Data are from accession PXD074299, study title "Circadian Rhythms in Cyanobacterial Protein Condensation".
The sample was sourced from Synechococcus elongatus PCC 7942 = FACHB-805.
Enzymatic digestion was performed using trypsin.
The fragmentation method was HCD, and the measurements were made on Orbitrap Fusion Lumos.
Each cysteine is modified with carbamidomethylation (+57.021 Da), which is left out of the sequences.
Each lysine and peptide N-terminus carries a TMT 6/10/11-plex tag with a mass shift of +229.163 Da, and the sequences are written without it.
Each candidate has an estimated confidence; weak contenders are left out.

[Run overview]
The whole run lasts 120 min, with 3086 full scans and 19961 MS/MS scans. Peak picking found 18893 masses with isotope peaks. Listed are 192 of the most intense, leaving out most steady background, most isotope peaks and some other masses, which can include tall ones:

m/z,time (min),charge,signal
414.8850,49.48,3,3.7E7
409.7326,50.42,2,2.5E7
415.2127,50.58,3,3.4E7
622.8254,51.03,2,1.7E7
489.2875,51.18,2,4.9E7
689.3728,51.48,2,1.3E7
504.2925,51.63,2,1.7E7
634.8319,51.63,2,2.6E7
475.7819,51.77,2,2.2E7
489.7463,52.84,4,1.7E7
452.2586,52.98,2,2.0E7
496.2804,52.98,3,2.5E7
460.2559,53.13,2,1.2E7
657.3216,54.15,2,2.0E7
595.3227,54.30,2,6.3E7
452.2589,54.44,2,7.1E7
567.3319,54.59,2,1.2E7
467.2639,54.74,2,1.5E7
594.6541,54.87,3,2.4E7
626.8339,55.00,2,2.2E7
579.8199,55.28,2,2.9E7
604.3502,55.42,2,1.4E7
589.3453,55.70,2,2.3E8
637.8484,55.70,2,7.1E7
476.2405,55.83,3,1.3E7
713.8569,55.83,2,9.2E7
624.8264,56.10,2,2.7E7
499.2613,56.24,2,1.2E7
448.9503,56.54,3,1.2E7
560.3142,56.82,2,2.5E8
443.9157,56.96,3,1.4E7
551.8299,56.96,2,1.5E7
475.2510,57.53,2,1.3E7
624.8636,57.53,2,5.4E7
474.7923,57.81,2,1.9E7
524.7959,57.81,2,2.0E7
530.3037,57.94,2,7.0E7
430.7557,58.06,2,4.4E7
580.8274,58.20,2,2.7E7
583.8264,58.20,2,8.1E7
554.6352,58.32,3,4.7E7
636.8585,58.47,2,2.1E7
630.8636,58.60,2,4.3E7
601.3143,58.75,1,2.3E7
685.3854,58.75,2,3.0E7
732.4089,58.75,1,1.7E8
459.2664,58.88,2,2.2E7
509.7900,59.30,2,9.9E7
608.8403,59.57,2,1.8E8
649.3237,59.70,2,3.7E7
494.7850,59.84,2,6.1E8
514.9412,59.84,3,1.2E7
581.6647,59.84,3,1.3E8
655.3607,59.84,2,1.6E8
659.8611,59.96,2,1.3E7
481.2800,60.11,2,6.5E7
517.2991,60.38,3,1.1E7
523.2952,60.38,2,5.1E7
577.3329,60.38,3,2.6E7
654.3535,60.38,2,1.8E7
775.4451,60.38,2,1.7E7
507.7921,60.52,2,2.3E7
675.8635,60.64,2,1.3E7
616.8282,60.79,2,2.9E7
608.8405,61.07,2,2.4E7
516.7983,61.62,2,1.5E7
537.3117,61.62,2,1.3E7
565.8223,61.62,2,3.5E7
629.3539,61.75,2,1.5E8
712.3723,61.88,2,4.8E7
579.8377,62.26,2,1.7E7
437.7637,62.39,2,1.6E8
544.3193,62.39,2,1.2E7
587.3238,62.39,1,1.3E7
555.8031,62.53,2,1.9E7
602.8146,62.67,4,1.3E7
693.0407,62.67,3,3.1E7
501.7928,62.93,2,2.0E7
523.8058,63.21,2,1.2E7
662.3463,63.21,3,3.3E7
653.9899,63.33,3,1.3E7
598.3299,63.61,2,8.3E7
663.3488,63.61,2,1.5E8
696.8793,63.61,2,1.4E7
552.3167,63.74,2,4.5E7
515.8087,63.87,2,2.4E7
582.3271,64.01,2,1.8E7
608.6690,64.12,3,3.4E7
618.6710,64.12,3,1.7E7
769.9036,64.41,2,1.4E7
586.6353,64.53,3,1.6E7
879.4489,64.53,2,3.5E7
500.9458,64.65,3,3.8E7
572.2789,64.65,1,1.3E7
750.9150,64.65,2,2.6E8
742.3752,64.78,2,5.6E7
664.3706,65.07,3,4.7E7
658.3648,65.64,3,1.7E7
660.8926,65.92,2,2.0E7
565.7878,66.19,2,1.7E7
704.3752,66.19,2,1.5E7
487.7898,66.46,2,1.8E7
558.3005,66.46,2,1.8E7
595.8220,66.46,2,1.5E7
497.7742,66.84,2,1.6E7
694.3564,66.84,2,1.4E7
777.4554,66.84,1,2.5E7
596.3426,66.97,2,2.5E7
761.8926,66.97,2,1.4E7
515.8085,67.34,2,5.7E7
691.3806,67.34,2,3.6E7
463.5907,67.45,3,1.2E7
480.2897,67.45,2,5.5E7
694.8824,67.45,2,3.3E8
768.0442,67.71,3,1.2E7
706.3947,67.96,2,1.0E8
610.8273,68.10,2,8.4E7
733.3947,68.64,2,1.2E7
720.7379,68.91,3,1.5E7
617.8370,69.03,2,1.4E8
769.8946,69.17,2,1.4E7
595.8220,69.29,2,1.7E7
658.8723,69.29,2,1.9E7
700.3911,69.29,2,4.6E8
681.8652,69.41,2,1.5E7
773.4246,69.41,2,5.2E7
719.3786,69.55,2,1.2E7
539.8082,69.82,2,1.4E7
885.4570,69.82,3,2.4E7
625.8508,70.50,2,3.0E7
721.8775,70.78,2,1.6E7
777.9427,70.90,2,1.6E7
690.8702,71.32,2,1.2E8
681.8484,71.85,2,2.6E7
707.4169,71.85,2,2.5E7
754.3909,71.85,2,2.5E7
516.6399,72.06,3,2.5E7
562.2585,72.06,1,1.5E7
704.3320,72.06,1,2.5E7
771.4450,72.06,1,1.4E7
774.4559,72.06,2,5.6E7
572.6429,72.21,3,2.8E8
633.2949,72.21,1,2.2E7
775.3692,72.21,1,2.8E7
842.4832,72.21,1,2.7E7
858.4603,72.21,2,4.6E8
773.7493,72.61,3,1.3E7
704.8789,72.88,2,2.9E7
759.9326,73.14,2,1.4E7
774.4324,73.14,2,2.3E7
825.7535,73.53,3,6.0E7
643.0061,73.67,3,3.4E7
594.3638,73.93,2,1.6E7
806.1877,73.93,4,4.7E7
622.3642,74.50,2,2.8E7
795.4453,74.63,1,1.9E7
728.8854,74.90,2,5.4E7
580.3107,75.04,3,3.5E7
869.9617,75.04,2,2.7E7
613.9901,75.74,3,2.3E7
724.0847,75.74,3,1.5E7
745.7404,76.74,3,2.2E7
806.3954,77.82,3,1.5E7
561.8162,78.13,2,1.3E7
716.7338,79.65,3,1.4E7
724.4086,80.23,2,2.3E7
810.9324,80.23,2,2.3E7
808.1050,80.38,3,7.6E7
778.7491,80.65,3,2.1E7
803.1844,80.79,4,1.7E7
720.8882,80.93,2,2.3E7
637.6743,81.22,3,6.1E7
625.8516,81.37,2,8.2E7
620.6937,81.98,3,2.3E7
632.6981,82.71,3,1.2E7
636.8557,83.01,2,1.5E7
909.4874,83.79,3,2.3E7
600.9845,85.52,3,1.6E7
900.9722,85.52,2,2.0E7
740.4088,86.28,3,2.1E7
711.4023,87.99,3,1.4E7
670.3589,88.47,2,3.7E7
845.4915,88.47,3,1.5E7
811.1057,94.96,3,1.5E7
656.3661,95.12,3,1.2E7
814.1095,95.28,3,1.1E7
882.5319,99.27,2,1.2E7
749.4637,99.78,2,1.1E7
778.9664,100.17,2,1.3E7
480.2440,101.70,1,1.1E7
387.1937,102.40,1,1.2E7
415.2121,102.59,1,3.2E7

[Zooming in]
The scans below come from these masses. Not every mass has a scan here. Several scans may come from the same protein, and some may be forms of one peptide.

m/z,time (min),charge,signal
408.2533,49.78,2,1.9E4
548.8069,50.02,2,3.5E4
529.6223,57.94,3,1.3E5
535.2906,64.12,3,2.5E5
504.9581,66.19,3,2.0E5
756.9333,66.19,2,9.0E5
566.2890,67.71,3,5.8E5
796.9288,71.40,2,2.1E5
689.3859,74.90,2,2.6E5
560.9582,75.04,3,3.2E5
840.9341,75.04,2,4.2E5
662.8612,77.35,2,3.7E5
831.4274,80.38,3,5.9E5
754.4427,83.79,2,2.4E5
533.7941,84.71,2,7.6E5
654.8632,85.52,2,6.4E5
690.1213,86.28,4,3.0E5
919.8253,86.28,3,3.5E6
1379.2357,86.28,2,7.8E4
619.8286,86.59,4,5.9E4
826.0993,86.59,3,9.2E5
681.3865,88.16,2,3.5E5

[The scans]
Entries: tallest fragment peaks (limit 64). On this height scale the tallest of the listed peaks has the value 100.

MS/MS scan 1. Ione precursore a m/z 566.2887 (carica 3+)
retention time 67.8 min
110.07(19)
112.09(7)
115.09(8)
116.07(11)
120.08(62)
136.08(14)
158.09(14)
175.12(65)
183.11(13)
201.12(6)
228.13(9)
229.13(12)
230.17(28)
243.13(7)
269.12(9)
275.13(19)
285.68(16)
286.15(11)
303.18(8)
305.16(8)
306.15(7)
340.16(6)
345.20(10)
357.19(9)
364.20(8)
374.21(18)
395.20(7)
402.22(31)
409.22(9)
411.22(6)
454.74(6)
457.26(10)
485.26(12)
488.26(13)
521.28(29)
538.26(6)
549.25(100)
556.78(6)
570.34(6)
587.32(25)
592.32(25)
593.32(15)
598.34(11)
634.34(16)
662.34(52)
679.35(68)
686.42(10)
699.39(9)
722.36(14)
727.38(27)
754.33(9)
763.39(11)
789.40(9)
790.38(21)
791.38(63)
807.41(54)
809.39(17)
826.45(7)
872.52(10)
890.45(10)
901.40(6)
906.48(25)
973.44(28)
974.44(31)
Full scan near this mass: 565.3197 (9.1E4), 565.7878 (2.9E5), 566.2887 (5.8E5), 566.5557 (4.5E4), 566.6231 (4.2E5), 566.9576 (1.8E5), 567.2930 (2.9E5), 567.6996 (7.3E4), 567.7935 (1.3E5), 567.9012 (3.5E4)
Leading candidate: N[Deamidated]GM[Oxidation]LEVQSAFAQR
P(correct): 0.99
Not ruled out: -
Fragment assignments: 175.12 is y(1) | 303.18 is y(2) | 374.21 is y(3) | 521.28 is y(4) | 592.32 is y(5) | 679.35 is y(6) | 807.41 is y(7) | 906.48 is y(8) | 345.20 is b(1) | 402.22 is b(2) | 549.25 is b(3) | 662.34 is b(4) | 791.38 is b(5) | 890.45 is b(6) | 158.09 is y(1)-17 | 286.15 is y(2)-17 | 357.19 is y(3)-17 | 789.40 is y(7)-18 | 790.38 is y(7)-17 | 395.20 is y(7)-18^2 | 485.26 is b(3)-64 | 598.34 is b(4)-64 | 727.38 is b(5)-64 | 826.45 is b(6)-64 | 634.34 is a(4) | 763.39 is a(5) | 228.13 is int VQ | 243.13 is int LE | 306.15 is int SAF | 112.09 is immonium R-17 | 120.08 is immonium F | 230.17 is whole tag | 593.32 is y(5) 13C

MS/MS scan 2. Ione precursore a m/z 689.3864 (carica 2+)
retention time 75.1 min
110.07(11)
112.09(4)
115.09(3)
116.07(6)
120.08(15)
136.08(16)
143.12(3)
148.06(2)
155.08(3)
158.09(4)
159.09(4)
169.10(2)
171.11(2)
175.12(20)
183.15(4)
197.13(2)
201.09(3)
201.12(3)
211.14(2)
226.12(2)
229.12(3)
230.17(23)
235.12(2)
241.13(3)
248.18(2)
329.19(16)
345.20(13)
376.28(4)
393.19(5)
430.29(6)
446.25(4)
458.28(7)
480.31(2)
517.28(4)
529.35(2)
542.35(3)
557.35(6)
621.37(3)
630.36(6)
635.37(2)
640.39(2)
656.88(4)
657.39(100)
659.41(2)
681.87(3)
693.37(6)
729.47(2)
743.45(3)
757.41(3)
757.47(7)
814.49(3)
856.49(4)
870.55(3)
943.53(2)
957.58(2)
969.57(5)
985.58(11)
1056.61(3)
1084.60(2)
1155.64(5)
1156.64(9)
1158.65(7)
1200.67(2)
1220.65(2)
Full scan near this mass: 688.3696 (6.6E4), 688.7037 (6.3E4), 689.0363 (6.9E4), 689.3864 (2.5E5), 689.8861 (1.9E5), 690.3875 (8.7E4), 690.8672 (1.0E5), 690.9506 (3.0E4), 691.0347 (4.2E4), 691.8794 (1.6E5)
Leading candidate: DIVTVLDAM[Oxidation]R
P(correct): 0.99
Not ruled out: -
Fragment assignments: 175.12 is y(1) | 393.19 is y(3) | 345.20 is b(1) | 458.28 is b(2) | 557.35 is b(3) | 757.47 is b(5) | 870.55 is b(6) | 985.58 is b(7) | 1056.61 is b(8) | 158.09 is y(1)-17 | 329.19 is y(3)-64 | 856.49 is y(8)-64 | 969.57 is y(9)-64 | 640.39 is b(4)-18 | 430.29 is a(2) | 529.35 is a(3) | 729.47 is a(5) | 957.58 is a(7) | 657.39 is precursor-64^2 | 112.09 is immonium R-17 | 230.17 is whole tag

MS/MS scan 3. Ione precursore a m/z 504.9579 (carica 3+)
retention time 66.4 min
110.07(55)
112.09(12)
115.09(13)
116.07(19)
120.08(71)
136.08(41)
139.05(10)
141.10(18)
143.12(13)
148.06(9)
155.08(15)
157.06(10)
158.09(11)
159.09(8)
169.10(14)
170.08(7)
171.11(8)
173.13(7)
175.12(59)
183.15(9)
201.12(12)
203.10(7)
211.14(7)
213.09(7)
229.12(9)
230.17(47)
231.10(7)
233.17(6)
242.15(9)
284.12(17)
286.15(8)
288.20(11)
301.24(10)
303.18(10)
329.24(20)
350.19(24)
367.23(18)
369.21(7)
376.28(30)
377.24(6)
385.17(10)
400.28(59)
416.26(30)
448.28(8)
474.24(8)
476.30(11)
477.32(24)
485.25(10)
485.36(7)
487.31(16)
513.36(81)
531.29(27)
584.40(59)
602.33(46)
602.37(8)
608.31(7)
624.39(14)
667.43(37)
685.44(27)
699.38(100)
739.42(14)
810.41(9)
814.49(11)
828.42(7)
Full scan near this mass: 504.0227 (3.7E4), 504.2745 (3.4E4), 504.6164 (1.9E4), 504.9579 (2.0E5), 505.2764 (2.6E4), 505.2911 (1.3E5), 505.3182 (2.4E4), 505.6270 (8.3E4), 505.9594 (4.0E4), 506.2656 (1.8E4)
Leading candidate: VALATEPADLQR
P(correct): 0.99
Not ruled out: -
Fragment assignments: 175.12 is y(1) | 303.18 is y(2) | 416.26 is y(3) | 531.29 is y(4) | 602.33 is y(5) | 699.38 is y(6) | 350.19 is y(6)^2 | 828.42 is y(7) | 329.24 is b(1) | 400.28 is b(2) | 513.36 is b(3) | 584.40 is b(4) | 685.44 is b(5) | 814.49 is b(6) | 158.09 is y(1)-17 | 286.15 is y(2)-17 | 810.41 is y(7)-18 | 667.43 is b(5)-18 | 301.24 is a(1) | 485.36 is a(3) | 141.10 is int PA-28 | 169.10 is int PA | 201.12 is int DL-28 | 203.10 is int TE-28 | 213.09 is int TE-18 | 229.12 is int DL | 231.10 is int TE | 242.15 is int LQ | 284.12 is int PAD | 112.09 is immonium R-17 | 230.17 is whole tag

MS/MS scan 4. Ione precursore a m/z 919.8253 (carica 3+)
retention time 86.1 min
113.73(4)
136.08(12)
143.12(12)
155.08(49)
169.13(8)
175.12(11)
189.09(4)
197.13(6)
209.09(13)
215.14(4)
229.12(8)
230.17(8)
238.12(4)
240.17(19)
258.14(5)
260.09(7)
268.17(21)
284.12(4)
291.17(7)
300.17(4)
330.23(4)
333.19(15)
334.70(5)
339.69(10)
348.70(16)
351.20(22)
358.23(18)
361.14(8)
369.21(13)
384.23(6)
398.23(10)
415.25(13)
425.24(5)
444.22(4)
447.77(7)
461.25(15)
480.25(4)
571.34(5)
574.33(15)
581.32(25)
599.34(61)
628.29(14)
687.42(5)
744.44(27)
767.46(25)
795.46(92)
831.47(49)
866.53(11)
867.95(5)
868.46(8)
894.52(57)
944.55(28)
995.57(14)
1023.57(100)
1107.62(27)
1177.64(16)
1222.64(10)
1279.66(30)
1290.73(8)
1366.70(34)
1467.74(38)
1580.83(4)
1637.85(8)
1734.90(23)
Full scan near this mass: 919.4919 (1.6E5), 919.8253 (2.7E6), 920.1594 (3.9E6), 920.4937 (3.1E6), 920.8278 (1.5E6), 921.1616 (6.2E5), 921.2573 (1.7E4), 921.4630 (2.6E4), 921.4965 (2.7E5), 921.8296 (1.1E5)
Leading candidate: QGPSPVVEPGITSGDYLSGLLQGTR
P(correct): 0.99
Not ruled out: -
Fragment assignments: 175.12 is y(1) | 333.19 is y(3) | 461.25 is y(4) | 574.33 is y(5) | 687.42 is y(6) | 744.44 is y(7) | 831.47 is y(8) | 944.55 is y(9) | 1107.62 is y(10) | 1222.64 is y(11) | 1279.66 is y(12) | 1366.70 is y(13) | 1467.74 is y(14) | 1580.83 is y(15) | 1637.85 is y(16) | 1734.90 is y(17) | 867.95 is y(17)^2 | 358.23 is b(1) | 415.25 is b(2) | 599.34 is b(4) | 795.46 is b(6) | 894.52 is b(7) | 1023.57 is b(8) | 1177.64 is b(10) | 1290.73 is b(11) | 444.22 is y(4)-17 | 581.32 is b(4)-18 | 330.23 is a(1) | 571.34 is a(4) | 767.46 is a(6) | 866.53 is a(7) | 995.57 is a(8) | 155.08 is int GP | 169.13 is int PV-28 | 189.09 is int TS | 197.13 is int PV | 215.14 is int IT | 229.12 is int VE | 258.14 is int LSG | 260.09 is int SGD | 268.17 is int PGI | 284.12 is int EPG | 361.14 is int TSGD | 369.21 is int PGIT | 425.24 is int PVVE | 136.08 is immonium Y | 230.17 is whole tag | 868.46 is y(17)^2 13C

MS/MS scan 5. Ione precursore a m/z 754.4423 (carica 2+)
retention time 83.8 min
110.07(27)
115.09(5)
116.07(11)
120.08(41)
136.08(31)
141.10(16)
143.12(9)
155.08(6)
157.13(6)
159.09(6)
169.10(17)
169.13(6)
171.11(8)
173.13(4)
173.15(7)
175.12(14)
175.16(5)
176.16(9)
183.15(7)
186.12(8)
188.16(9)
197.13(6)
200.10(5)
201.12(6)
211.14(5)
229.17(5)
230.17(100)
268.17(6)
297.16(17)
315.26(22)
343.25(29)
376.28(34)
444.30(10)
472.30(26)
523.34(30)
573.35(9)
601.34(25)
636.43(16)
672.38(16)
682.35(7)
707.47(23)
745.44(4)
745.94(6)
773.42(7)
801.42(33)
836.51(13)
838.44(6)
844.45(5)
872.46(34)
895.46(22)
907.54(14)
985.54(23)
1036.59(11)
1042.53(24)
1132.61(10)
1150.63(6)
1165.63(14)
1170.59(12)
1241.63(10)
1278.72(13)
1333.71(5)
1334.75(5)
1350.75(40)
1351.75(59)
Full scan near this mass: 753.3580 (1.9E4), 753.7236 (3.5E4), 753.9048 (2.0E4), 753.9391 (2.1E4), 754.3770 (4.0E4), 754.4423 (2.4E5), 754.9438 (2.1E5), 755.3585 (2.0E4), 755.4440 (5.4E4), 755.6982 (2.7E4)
Leading candidate: LEEAEALFK
P(correct): 0.99
Not ruled out: -
Fragment assignments: 376.28 is y(1) | 523.34 is y(2) | 636.43 is y(3) | 707.47 is y(4) | 836.51 is y(5) | 907.54 is y(6) | 1036.59 is y(7) | 1165.63 is y(8) | 343.25 is b(1) | 472.30 is b(2) | 601.34 is b(3) | 672.38 is b(4) | 801.42 is b(5) | 872.46 is b(6) | 985.54 is b(7) | 1132.61 is b(8) | 315.26 is a(1) | 444.30 is a(2) | 573.35 is a(3) | 773.42 is a(5) | 844.45 is a(6) | 745.44 is precursor-18^2 | 120.08 is immonium F | 230.17 is whole tag | 745.94 is precursor-18^2 13C

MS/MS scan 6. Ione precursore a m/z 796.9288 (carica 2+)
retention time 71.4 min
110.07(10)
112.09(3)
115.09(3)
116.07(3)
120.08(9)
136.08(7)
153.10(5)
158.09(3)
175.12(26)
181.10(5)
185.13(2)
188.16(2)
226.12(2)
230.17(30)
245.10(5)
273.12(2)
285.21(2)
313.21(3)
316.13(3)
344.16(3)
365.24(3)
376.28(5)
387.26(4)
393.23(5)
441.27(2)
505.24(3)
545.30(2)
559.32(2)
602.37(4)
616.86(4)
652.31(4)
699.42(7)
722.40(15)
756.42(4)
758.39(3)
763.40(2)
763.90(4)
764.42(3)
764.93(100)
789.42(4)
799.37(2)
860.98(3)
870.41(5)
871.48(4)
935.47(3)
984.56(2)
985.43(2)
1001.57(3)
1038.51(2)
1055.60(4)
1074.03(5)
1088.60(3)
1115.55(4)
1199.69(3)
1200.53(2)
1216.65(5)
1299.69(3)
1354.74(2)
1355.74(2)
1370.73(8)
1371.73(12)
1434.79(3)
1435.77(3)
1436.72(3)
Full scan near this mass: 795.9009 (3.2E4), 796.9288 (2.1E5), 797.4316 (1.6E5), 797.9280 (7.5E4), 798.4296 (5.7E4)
Leading candidate: M[Oxidation]QSETLIALADR
P(correct): 0.90
Not ruled out: -
Fragment assignments: 175.12 is y(1) | 545.30 is y(5) | 1001.57 is y(9) | 1088.60 is y(10) | 1216.65 is y(11) | 935.47 is b(6) | 158.09 is y(1)-17 | 273.12 is y(2)-17 | 344.16 is y(3)-17 | 441.27 is b(2)-64 | 758.39 is b(5)-64 | 871.48 is b(6)-64 | 984.56 is b(7)-64 | 1055.60 is b(8)-64 | 1354.74 is b(11)-64 | 764.93 is precursor-64^2 | 112.09 is immonium R-17 | 230.17 is whole tag | 1355.74 is b(11)-64 13C

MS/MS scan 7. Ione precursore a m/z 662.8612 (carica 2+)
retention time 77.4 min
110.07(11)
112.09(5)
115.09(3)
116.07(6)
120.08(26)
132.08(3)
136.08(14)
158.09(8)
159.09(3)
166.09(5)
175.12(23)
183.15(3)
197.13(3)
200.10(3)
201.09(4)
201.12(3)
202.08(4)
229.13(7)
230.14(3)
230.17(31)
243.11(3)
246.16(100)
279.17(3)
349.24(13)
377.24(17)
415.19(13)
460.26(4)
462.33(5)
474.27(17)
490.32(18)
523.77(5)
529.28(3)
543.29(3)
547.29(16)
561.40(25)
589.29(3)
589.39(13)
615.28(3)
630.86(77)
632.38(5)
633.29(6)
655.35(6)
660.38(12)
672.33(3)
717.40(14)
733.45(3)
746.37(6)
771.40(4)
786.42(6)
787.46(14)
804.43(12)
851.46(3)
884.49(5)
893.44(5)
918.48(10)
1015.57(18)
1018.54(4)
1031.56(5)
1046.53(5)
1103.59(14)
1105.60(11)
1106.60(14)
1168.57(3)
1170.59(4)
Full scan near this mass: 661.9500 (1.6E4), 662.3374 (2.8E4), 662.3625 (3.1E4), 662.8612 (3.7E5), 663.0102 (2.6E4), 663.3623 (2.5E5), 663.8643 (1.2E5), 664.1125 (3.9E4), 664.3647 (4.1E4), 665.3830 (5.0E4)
Leading candidate: FLVM[Oxidation]DLDAR
P(correct): 0.99
Not ruled out: -
Fragment assignments: 175.12 is y(1) | 246.16 is y(2) | 474.27 is y(4) | 589.29 is y(5) | 377.24 is b(1) | 490.32 is b(2) | 589.39 is b(3) | 851.46 is b(5) | 158.09 is y(1)-17 | 229.13 is y(2)-17 | 672.33 is y(6)-64 | 771.40 is y(7)-64 | 884.49 is y(8)-64 | 787.46 is b(5)-64 | 1015.57 is b(7)-64 | 349.24 is a(1) | 462.33 is a(2) | 561.40 is a(3) | 630.86 is precursor-64^2 | 112.09 is immonium R-17 | 120.08 is immonium F | 230.17 is whole tag

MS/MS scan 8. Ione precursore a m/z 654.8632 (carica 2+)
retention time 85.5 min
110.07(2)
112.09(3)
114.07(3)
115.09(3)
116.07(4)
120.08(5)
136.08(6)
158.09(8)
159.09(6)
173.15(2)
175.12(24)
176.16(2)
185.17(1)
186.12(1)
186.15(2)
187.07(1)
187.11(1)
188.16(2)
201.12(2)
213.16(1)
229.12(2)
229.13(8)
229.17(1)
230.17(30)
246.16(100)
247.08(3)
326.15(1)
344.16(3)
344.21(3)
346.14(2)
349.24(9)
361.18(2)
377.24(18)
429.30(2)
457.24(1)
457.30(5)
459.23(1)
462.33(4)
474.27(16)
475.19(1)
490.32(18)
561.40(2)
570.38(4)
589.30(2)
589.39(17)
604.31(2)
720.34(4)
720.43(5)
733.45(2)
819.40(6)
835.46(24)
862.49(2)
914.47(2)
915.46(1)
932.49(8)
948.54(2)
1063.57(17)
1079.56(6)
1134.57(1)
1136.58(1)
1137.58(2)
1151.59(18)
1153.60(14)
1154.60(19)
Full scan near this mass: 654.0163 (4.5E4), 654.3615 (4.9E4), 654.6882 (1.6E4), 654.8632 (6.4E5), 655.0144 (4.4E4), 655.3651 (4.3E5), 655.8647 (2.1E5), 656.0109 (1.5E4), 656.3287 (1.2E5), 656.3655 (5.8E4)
Against scan 7, this peptide measures about 16.00 Da lighter. Shared peaks include scan 7's b(1), b(2), b(3), y(1), y(2), y(4) and y(5). Moved by the same mass: scan 7's b(5) to 835.46.
Leading candidate: FLVMDLDAR
P(correct): 0.99
Not ruled out: -
Fragment assignments: 175.12 is y(1) | 246.16 is y(2) | 361.18 is y(3) | 474.27 is y(4) | 589.30 is y(5) | 720.34 is y(6) | 819.40 is y(7) | 932.49 is y(8) | 377.24 is b(1) | 490.32 is b(2) | 589.39 is b(3) | 720.43 is b(4) | 835.46 is b(5) | 948.54 is b(6) | 1063.57 is b(7) | 158.09 is y(1)-17 | 229.13 is y(2)-17 | 344.16 is y(3)-17 | 457.24 is y(4)-17 | 914.47 is y(8)-18 | 915.46 is y(8)-17 | 349.24 is a(1) | 462.33 is a(2) | 561.40 is a(3) | 185.17 is int LV-28 | 187.07 is int DA | 201.12 is int DL-28 | 213.16 is int LV | 229.12 is int DL | 247.08 is int MD | 346.14 is int VMD | 459.23 is int LVMD | 475.19 is int MDLD | 112.09 is immonium R-17 | 120.08 is immonium F | 230.17 is whole tag

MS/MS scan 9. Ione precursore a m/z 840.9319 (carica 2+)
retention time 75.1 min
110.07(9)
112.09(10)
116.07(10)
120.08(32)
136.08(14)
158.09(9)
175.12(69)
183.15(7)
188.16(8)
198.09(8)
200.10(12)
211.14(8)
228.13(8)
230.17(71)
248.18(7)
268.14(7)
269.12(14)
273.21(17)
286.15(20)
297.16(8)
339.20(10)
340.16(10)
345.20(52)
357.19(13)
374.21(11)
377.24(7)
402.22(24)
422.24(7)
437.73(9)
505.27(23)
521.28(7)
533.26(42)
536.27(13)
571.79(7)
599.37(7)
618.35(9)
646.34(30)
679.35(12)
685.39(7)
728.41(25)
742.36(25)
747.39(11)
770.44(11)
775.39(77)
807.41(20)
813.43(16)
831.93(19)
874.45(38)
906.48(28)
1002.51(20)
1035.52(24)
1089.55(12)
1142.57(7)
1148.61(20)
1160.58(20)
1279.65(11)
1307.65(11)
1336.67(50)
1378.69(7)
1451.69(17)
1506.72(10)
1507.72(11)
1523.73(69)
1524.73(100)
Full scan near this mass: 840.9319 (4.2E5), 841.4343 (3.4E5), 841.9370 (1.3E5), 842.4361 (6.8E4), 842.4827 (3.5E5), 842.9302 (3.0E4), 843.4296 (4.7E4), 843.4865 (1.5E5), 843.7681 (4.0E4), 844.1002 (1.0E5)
Relative to scan 1, the neutral mass is about 16.00 Da lighter. Shared peaks include that scan's b(1), b(2), y(1), y(3), y(4), y(6), y(7) and y(8). Shifted by that mass: that scan's b(3) to 533.26, b(4) to 646.34, b(5) to 775.39, b(6) to 874.45.
Leading candidate: N[Deamidated]GMLEVQSAFAQR
P(correct): 0.99
Not ruled out: -
Fragment assignments: 175.12 is y(1) | 374.21 is y(3) | 521.28 is y(4) | 679.35 is y(6) | 807.41 is y(7) | 906.48 is y(8) | 1035.52 is y(9) | 1148.61 is y(10) | 1279.65 is y(11) | 1336.67 is y(12) | 345.20 is b(1) | 402.22 is b(2) | 533.26 is b(3) | 646.34 is b(4) | 775.39 is b(5) | 874.45 is b(6) | 1002.51 is b(7) | 1089.55 is b(8) | 1160.58 is b(9) | 1307.65 is b(10) | 1378.69 is b(11) | 158.09 is y(1)-17 | 286.15 is y(2)-17 | 357.19 is y(3)-17 | 1142.57 is b(9)-18 | 505.27 is a(3) | 618.35 is a(4) | 747.39 is a(5) | 831.93 is precursor-18^2 | 200.10 is int AQ | 228.13 is int VQ | 112.09 is immonium R-17 | 120.08 is immonium F | 230.17 is whole tag

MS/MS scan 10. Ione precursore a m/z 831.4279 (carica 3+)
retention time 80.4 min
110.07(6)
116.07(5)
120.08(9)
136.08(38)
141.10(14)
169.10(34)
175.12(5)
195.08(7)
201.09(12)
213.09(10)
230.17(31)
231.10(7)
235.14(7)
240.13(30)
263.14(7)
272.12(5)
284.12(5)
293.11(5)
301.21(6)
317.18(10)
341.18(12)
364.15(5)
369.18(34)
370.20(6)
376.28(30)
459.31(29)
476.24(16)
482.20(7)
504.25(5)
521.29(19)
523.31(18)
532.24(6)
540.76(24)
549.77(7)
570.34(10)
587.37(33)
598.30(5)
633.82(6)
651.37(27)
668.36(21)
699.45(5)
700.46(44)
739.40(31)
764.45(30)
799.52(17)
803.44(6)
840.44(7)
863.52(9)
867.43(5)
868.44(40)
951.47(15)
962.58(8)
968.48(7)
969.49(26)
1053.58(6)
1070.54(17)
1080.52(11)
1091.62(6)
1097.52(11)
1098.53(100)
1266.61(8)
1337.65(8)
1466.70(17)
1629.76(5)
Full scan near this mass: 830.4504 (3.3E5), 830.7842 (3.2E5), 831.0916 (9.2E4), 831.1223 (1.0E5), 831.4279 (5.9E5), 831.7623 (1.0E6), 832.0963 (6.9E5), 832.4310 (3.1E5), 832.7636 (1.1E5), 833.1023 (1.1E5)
Leading candidate: YQFAETEPAAEYVLQM[Oxidation]K
P(correct): 0.99
Not ruled out: -
Fragment assignments: 376.28 is y(1) | 523.31 is y(2) | 651.37 is y(3) | 764.45 is y(4) | 863.52 is y(5) | 521.29 is b(2) | 668.36 is b(3) | 739.40 is b(4) | 868.44 is b(5) | 969.49 is b(6) | 1098.53 is b(7) | 1266.61 is b(9) | 1337.65 is b(10) | 1466.70 is b(11) | 1629.76 is b(12) | 459.31 is y(2)-64 | 587.37 is y(3)-64 | 700.46 is y(4)-64 | 799.52 is y(5)-64 | 962.58 is y(6)-64 | 1091.62 is y(7)-64 | 951.47 is b(6)-18 | 1080.52 is b(7)-18 | 840.44 is a(5) | 1070.54 is a(7) | 141.10 is int PA-28 | 169.10 is int PA | 201.09 is int AE | 213.09 is int ET-18 | 231.10 is int ET | 235.14 is int YV-28 | 240.13 is int PAA | 263.14 is int YV | 272.12 is int AAE | 293.11 is int EY | 364.15 is int AEY | 369.18 is int EPAA | 532.24 is int PAAEY | 120.08 is immonium F | 136.08 is immonium Y | 230.17 is whole tag

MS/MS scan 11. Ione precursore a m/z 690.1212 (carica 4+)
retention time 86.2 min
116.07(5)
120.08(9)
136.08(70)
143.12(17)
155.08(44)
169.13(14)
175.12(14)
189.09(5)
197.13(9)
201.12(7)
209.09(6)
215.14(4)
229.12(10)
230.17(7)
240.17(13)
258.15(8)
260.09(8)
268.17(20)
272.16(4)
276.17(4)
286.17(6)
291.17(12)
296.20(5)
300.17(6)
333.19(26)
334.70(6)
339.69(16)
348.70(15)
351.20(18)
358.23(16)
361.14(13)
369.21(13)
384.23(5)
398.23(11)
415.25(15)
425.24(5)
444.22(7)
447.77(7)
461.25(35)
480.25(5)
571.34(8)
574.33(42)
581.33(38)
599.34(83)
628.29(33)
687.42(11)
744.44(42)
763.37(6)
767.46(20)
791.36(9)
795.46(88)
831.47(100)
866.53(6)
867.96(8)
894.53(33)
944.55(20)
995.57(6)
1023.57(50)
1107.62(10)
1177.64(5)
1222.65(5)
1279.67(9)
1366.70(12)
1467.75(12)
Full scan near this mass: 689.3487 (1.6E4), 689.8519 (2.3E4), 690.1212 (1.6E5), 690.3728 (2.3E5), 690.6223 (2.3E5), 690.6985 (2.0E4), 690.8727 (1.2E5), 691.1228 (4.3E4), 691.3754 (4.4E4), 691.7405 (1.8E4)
The same neutral mass as scan 4, in a different charge state and at about the same time. Recurring here: scan 4's y(8), y(9), y(10), y(11), y(12), y(13), y(14) and y(17)^2.
Leading candidate: QGPSPVVEPGITSGDYLSGLLQGTR
P(correct): 0.99
Not ruled out: -
Fragment assignments: 175.12 is y(1) | 276.17 is y(2) | 333.19 is y(3) | 461.25 is y(4) | 574.33 is y(5) | 687.42 is y(6) | 744.44 is y(7) | 831.47 is y(8) | 944.55 is y(9) | 1107.62 is y(10) | 1222.65 is y(11) | 1279.67 is y(12) | 1366.70 is y(13) | 1467.75 is y(14) | 867.96 is y(17)^2 | 358.23 is b(1) | 415.25 is b(2) | 599.34 is b(4) | 795.46 is b(6) | 894.53 is b(7) | 1023.57 is b(8) | 1177.64 is b(10) | 444.22 is y(4)-17 | 581.33 is b(4)-18 | 571.34 is a(4) | 767.46 is a(6) | 866.53 is a(7) | 995.57 is a(8) | 155.08 is int GP | 169.13 is int PV-28 | 189.09 is int TS | 197.13 is int PV | 201.12 is int LS | 215.14 is int IT | 229.12 is int VE | 258.15 is int LSG | 260.09 is int SGD | 268.17 is int PGI | 272.16 is int GIT | 296.20 is int PVV | 361.14 is int TSGD | 369.21 is int PGIT | 425.24 is int PVVE | 136.08 is immonium Y | 230.17 is whole tag

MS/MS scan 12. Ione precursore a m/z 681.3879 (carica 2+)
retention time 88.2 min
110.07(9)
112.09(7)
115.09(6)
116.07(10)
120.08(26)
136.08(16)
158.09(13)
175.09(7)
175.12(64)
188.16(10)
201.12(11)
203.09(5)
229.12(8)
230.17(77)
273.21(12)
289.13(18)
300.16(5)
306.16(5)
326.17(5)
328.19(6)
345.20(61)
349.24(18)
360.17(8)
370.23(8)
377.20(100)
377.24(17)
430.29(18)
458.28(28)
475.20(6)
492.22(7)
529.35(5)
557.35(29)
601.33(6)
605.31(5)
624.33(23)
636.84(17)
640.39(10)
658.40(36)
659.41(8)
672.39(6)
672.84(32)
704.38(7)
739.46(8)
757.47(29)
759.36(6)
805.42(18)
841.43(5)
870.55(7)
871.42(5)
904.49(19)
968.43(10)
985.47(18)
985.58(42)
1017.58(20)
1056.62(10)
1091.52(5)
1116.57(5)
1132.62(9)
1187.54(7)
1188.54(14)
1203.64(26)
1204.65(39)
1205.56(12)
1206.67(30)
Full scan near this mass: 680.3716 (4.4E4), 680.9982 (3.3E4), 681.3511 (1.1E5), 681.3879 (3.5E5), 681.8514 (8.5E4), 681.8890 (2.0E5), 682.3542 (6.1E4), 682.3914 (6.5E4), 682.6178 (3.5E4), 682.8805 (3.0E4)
Against scan 2, this peptide measures about 16.00 Da lighter. Recurring here: that scan's b(1), b(2), b(3), b(5), b(6), b(7), b(8) and y(1). Shifted by that mass: that scan's y(3) to 377.20.
Leading candidate: DIVTVLDAMR
P(correct): 0.99
Not ruled out: -
Fragment assignments: 175.12 is y(1) | 306.16 is y(2) | 377.20 is y(3) | 492.22 is y(4) | 605.31 is y(5) | 704.38 is y(6) | 805.42 is y(7) | 904.49 is y(8) | 1017.58 is y(9) | 345.20 is b(1) | 458.28 is b(2) | 557.35 is b(3) | 658.40 is b(4) | 757.47 is b(5) | 870.55 is b(6) | 985.58 is b(7) | 1056.62 is b(8) | 158.09 is y(1)-17 | 289.13 is y(2)-17 | 360.17 is y(3)-17 | 475.20 is y(4)-17 | 640.39 is b(4)-18 | 739.46 is b(5)-18 | 430.29 is a(2) | 529.35 is a(3) | 672.39 is precursor-18^2 | 175.09 is int AM-28 | 201.12 is int VT | 203.09 is int AM | 229.12 is int LD | 300.16 is int LDA | 328.19 is int VLD | 112.09 is immonium R-17 | 230.17 is whole tag | 659.41 is b(4) 13C

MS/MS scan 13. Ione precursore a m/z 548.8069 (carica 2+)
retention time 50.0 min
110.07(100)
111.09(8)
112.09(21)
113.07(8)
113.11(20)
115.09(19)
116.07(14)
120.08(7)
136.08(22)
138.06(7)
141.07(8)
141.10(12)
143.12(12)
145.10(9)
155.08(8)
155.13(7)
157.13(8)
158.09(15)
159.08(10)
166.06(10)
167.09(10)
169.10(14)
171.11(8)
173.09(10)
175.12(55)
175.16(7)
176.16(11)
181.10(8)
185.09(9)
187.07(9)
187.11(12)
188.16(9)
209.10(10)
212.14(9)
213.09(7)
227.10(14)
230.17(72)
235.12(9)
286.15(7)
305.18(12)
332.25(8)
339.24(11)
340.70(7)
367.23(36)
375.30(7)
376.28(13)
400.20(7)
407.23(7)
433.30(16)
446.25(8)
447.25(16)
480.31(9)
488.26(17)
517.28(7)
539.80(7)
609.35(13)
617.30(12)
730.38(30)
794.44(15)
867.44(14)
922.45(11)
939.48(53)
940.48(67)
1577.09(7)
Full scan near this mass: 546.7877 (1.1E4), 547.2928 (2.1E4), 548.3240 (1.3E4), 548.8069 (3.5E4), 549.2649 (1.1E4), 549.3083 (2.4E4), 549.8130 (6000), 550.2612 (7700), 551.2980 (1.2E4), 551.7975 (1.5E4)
Leading candidate: HLEANQR
P(correct): 0.99
Not ruled out: -
Fragment assignments: 175.12 is y(1) | 488.26 is y(4) | 617.30 is y(5) | 730.38 is y(6) | 367.23 is b(1) | 480.31 is b(2) | 609.35 is b(3) | 340.70 is b(4)^2 | 794.44 is b(5) | 158.09 is y(1)-17 | 286.15 is y(2)-17 | 400.20 is y(3)-17 | 339.24 is a(1) | 539.80 is precursor-18^2 | 110.07 is immonium H | 112.09 is immonium R-17 | 230.17 is whole tag

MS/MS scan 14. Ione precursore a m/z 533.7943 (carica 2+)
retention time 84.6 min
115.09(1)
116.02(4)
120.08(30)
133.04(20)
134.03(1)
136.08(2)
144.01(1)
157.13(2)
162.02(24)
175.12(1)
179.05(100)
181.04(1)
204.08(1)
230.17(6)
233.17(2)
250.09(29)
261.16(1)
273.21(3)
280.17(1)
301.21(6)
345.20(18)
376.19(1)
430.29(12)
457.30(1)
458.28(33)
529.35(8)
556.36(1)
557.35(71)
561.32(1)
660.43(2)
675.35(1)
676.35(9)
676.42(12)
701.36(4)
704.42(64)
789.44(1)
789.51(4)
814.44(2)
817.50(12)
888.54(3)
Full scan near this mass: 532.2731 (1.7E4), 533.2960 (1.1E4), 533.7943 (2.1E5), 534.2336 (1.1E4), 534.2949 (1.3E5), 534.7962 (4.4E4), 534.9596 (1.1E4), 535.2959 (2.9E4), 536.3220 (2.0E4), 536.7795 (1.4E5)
Leading candidate: DIVFLAC
P(correct): 0.99
Not ruled out: -
Fragment assignments: 179.05 is y(1) | 250.09 is y(2) | 345.20 is b(1) | 458.28 is b(2) | 557.35 is b(3) | 704.42 is b(4) | 817.50 is b(5) | 888.54 is b(6) | 430.29 is a(2) | 529.35 is a(3) | 676.42 is a(4) | 789.51 is a(5) | 233.17 is int FL-28 | 261.16 is int FL | 120.08 is immonium F | 133.04 is immonium C(cam) | 230.17 is whole tag

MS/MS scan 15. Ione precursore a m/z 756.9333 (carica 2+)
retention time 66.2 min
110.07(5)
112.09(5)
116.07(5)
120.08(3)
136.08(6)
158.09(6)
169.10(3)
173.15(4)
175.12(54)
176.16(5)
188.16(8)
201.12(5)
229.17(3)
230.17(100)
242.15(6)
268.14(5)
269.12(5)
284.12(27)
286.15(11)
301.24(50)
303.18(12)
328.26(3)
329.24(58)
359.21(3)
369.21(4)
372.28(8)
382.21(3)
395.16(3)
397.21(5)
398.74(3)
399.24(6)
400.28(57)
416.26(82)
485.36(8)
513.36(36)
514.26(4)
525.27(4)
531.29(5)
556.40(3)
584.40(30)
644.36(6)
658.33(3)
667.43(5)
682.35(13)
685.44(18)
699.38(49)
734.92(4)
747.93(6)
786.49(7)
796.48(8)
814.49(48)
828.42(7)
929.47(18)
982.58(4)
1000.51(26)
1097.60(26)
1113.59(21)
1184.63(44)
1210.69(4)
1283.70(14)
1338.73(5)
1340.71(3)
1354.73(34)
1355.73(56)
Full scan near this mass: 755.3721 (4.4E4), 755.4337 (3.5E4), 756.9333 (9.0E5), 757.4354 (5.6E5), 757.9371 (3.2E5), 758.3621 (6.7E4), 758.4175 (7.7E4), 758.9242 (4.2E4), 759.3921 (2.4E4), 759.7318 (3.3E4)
The same neutral mass as scan 3, at another charge and at about the same time. Recurring here: scan 3's b(5), b(6), y(1), y(2), y(3), y(4), y(6) and y(7).
Leading candidate: VALATEPADLQR
P(correct): 0.99
Not ruled out: -
Fragment assignments: 175.12 is y(1) | 303.18 is y(2) | 416.26 is y(3) | 531.29 is y(4) | 699.38 is y(6) | 828.42 is y(7) | 929.47 is y(8) | 1000.51 is y(9) | 1113.59 is y(10) | 1184.63 is y(11) | 329.24 is b(1) | 400.28 is b(2) | 513.36 is b(3) | 584.40 is b(4) | 685.44 is b(5) | 814.49 is b(6) | 982.58 is b(8) | 1097.60 is b(9) | 1210.69 is b(10) | 158.09 is y(1)-17 | 286.15 is y(2)-17 | 399.24 is y(3)-17 | 514.26 is y(4)-17 | 682.35 is y(6)-17 | 667.43 is b(5)-18 | 796.48 is b(6)-18 | 301.24 is a(1) | 372.28 is a(2) | 485.36 is a(3) | 556.40 is a(4) | 786.49 is a(6) | 747.93 is precursor-18^2 | 169.10 is int PA | 242.15 is int LQ | 284.12 is int PAD | 397.21 is int PADL | 525.27 is int PADLQ | 112.09 is immonium R-17 | 230.17 is whole tag

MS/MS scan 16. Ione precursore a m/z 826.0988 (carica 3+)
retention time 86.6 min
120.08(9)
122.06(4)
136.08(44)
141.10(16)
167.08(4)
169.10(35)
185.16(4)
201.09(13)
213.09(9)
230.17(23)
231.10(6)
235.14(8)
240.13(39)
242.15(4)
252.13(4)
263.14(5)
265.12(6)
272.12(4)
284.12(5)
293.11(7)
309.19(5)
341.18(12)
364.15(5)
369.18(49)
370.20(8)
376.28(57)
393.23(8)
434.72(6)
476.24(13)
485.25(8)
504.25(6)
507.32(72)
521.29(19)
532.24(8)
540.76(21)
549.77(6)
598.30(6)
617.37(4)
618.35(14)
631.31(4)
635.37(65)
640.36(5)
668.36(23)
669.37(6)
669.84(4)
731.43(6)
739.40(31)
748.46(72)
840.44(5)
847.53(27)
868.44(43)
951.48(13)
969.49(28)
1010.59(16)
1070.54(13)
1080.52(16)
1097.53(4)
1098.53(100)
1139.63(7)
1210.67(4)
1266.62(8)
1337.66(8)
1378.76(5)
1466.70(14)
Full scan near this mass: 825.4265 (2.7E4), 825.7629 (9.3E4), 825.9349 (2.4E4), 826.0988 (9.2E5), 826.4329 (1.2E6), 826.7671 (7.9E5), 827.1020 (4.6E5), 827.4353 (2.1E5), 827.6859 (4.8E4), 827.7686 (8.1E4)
Against scan 10, the neutral mass is about 15.99 Da lighter. Shared peaks include scan 10's b(4), b(5), b(6), b(7), b(9), b(10), b(11) and y(1). Moved by the same mass: that scan's y(2) to 507.32, y(3) to 635.37, y(4) to 748.46, y(5) to 847.53.
Leading candidate: YQFAETEPAAEYVLQMK
P(correct): 0.99
Not ruled out: -
Fragment assignments: 376.28 is y(1) | 507.32 is y(2) | 635.37 is y(3) | 748.46 is y(4) | 847.53 is y(5) | 1010.59 is y(6) | 1139.63 is y(7) | 1210.67 is y(8) | 1378.76 is y(10) | 393.23 is b(1) | 521.29 is b(2) | 668.36 is b(3) | 739.40 is b(4) | 868.44 is b(5) | 969.49 is b(6) | 1098.53 is b(7) | 1266.62 is b(9) | 1337.66 is b(10) | 1466.70 is b(11) | 617.37 is y(3)-18 | 618.35 is y(3)-17 | 731.43 is y(4)-17 | 951.48 is b(6)-18 | 1080.52 is b(7)-18 | 640.36 is a(3) | 840.44 is a(5) | 1070.54 is a(7) | 141.10 is int PA-28 | 169.10 is int PA | 201.09 is int AE | 213.09 is int ET-18 | 231.10 is int ET | 235.14 is int YV-28 | 240.13 is int PAA | 242.15 is int LQ | 263.14 is int YV | 265.12 is int EY-28 | 272.12 is int AAE | 293.11 is int EY | 364.15 is int AEY | 369.18 is int EPAA | 532.24 is int PAAEY | 631.31 is int PAAEYV | 120.08 is immonium F | 136.08 is immonium Y | 230.17 is whole tag | 669.37 is b(3) 13C

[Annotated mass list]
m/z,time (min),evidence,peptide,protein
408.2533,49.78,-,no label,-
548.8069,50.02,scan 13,HLEANQR,pgi
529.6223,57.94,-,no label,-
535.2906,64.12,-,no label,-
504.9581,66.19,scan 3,VALATEPADLQR,Biopolymer transport ExbD like protein (Q31KG1)
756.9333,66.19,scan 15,VALATEPADLQR,Biopolymer transport ExbD like protein (Q31KG1)
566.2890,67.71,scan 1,N[Deamidated]GM[Oxidation]LEVQSAFAQR,pgi
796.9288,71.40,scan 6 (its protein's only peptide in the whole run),M[Oxidation]QSETLIALADR,Cyclic nucleotide-binding domain (cNMP-BD) protein (Q31S06) (rests on one peptide)
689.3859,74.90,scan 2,DIVTVLDAM[Oxidation]R,Biopolymer transport ExbD like protein (Q31KG1)
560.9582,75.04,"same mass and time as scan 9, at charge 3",N[Deamidated]GMLEVQSAFAQR,pgi
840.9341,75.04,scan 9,N[Deamidated]GMLEVQSAFAQR,pgi
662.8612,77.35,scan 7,FLVM[Oxidation]DLDAR,Gluconokinase (Q31RY9)
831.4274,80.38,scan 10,YQFAETEPAAEYVLQM[Oxidation]K,Gluconokinase (Q31RY9)
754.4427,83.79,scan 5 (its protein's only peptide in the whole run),LEEAEALFK,MEKHLA domain-containing protein (Q31RL9) (rests on one peptide)
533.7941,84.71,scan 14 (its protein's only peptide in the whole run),DIVFLAC,argB (rests on one peptide)
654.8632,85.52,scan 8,FLVMDLDAR,Gluconokinase (Q31RY9)
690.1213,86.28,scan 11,QGPSPVVEPGITSGDYLSGLLQGTR,pgi
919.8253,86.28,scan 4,QGPSPVVEPGITSGDYLSGLLQGTR,pgi
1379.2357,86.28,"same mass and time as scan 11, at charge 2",QGPSPVVEPGITSGDYLSGLLQGTR,pgi
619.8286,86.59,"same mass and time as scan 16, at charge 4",YQFAETEPAAEYVLQMK,Gluconokinase (Q31RY9)
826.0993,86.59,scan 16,YQFAETEPAAEYVLQMK,Gluconokinase (Q31RY9)
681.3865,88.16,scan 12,DIVTVLDAMR,Biopolymer transport ExbD like protein (Q31KG1)

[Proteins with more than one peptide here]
- Scans 1, 4, 9, 11 and 13: 3 peptides of Glucose-6-phosphate isomerase (pgi, Q31LL0). These scans cover residues 186-198, 376-400 and 502-508 of its 528 residues.
- Scans 2, 3, 12 and 15: 2 peptides of Biopolymer transport ExbD like protein (Synpcc7942_2428, Q31KG1). These scans cover residues 111-120 and 127-138 of its 148 residues.
- Scans 7, 8, 10 and 16: 2 peptides of Gluconokinase (Synpcc7942_0148, Q31RY9). These scans cover residues 96-112 and 256-264 of its 514 residues.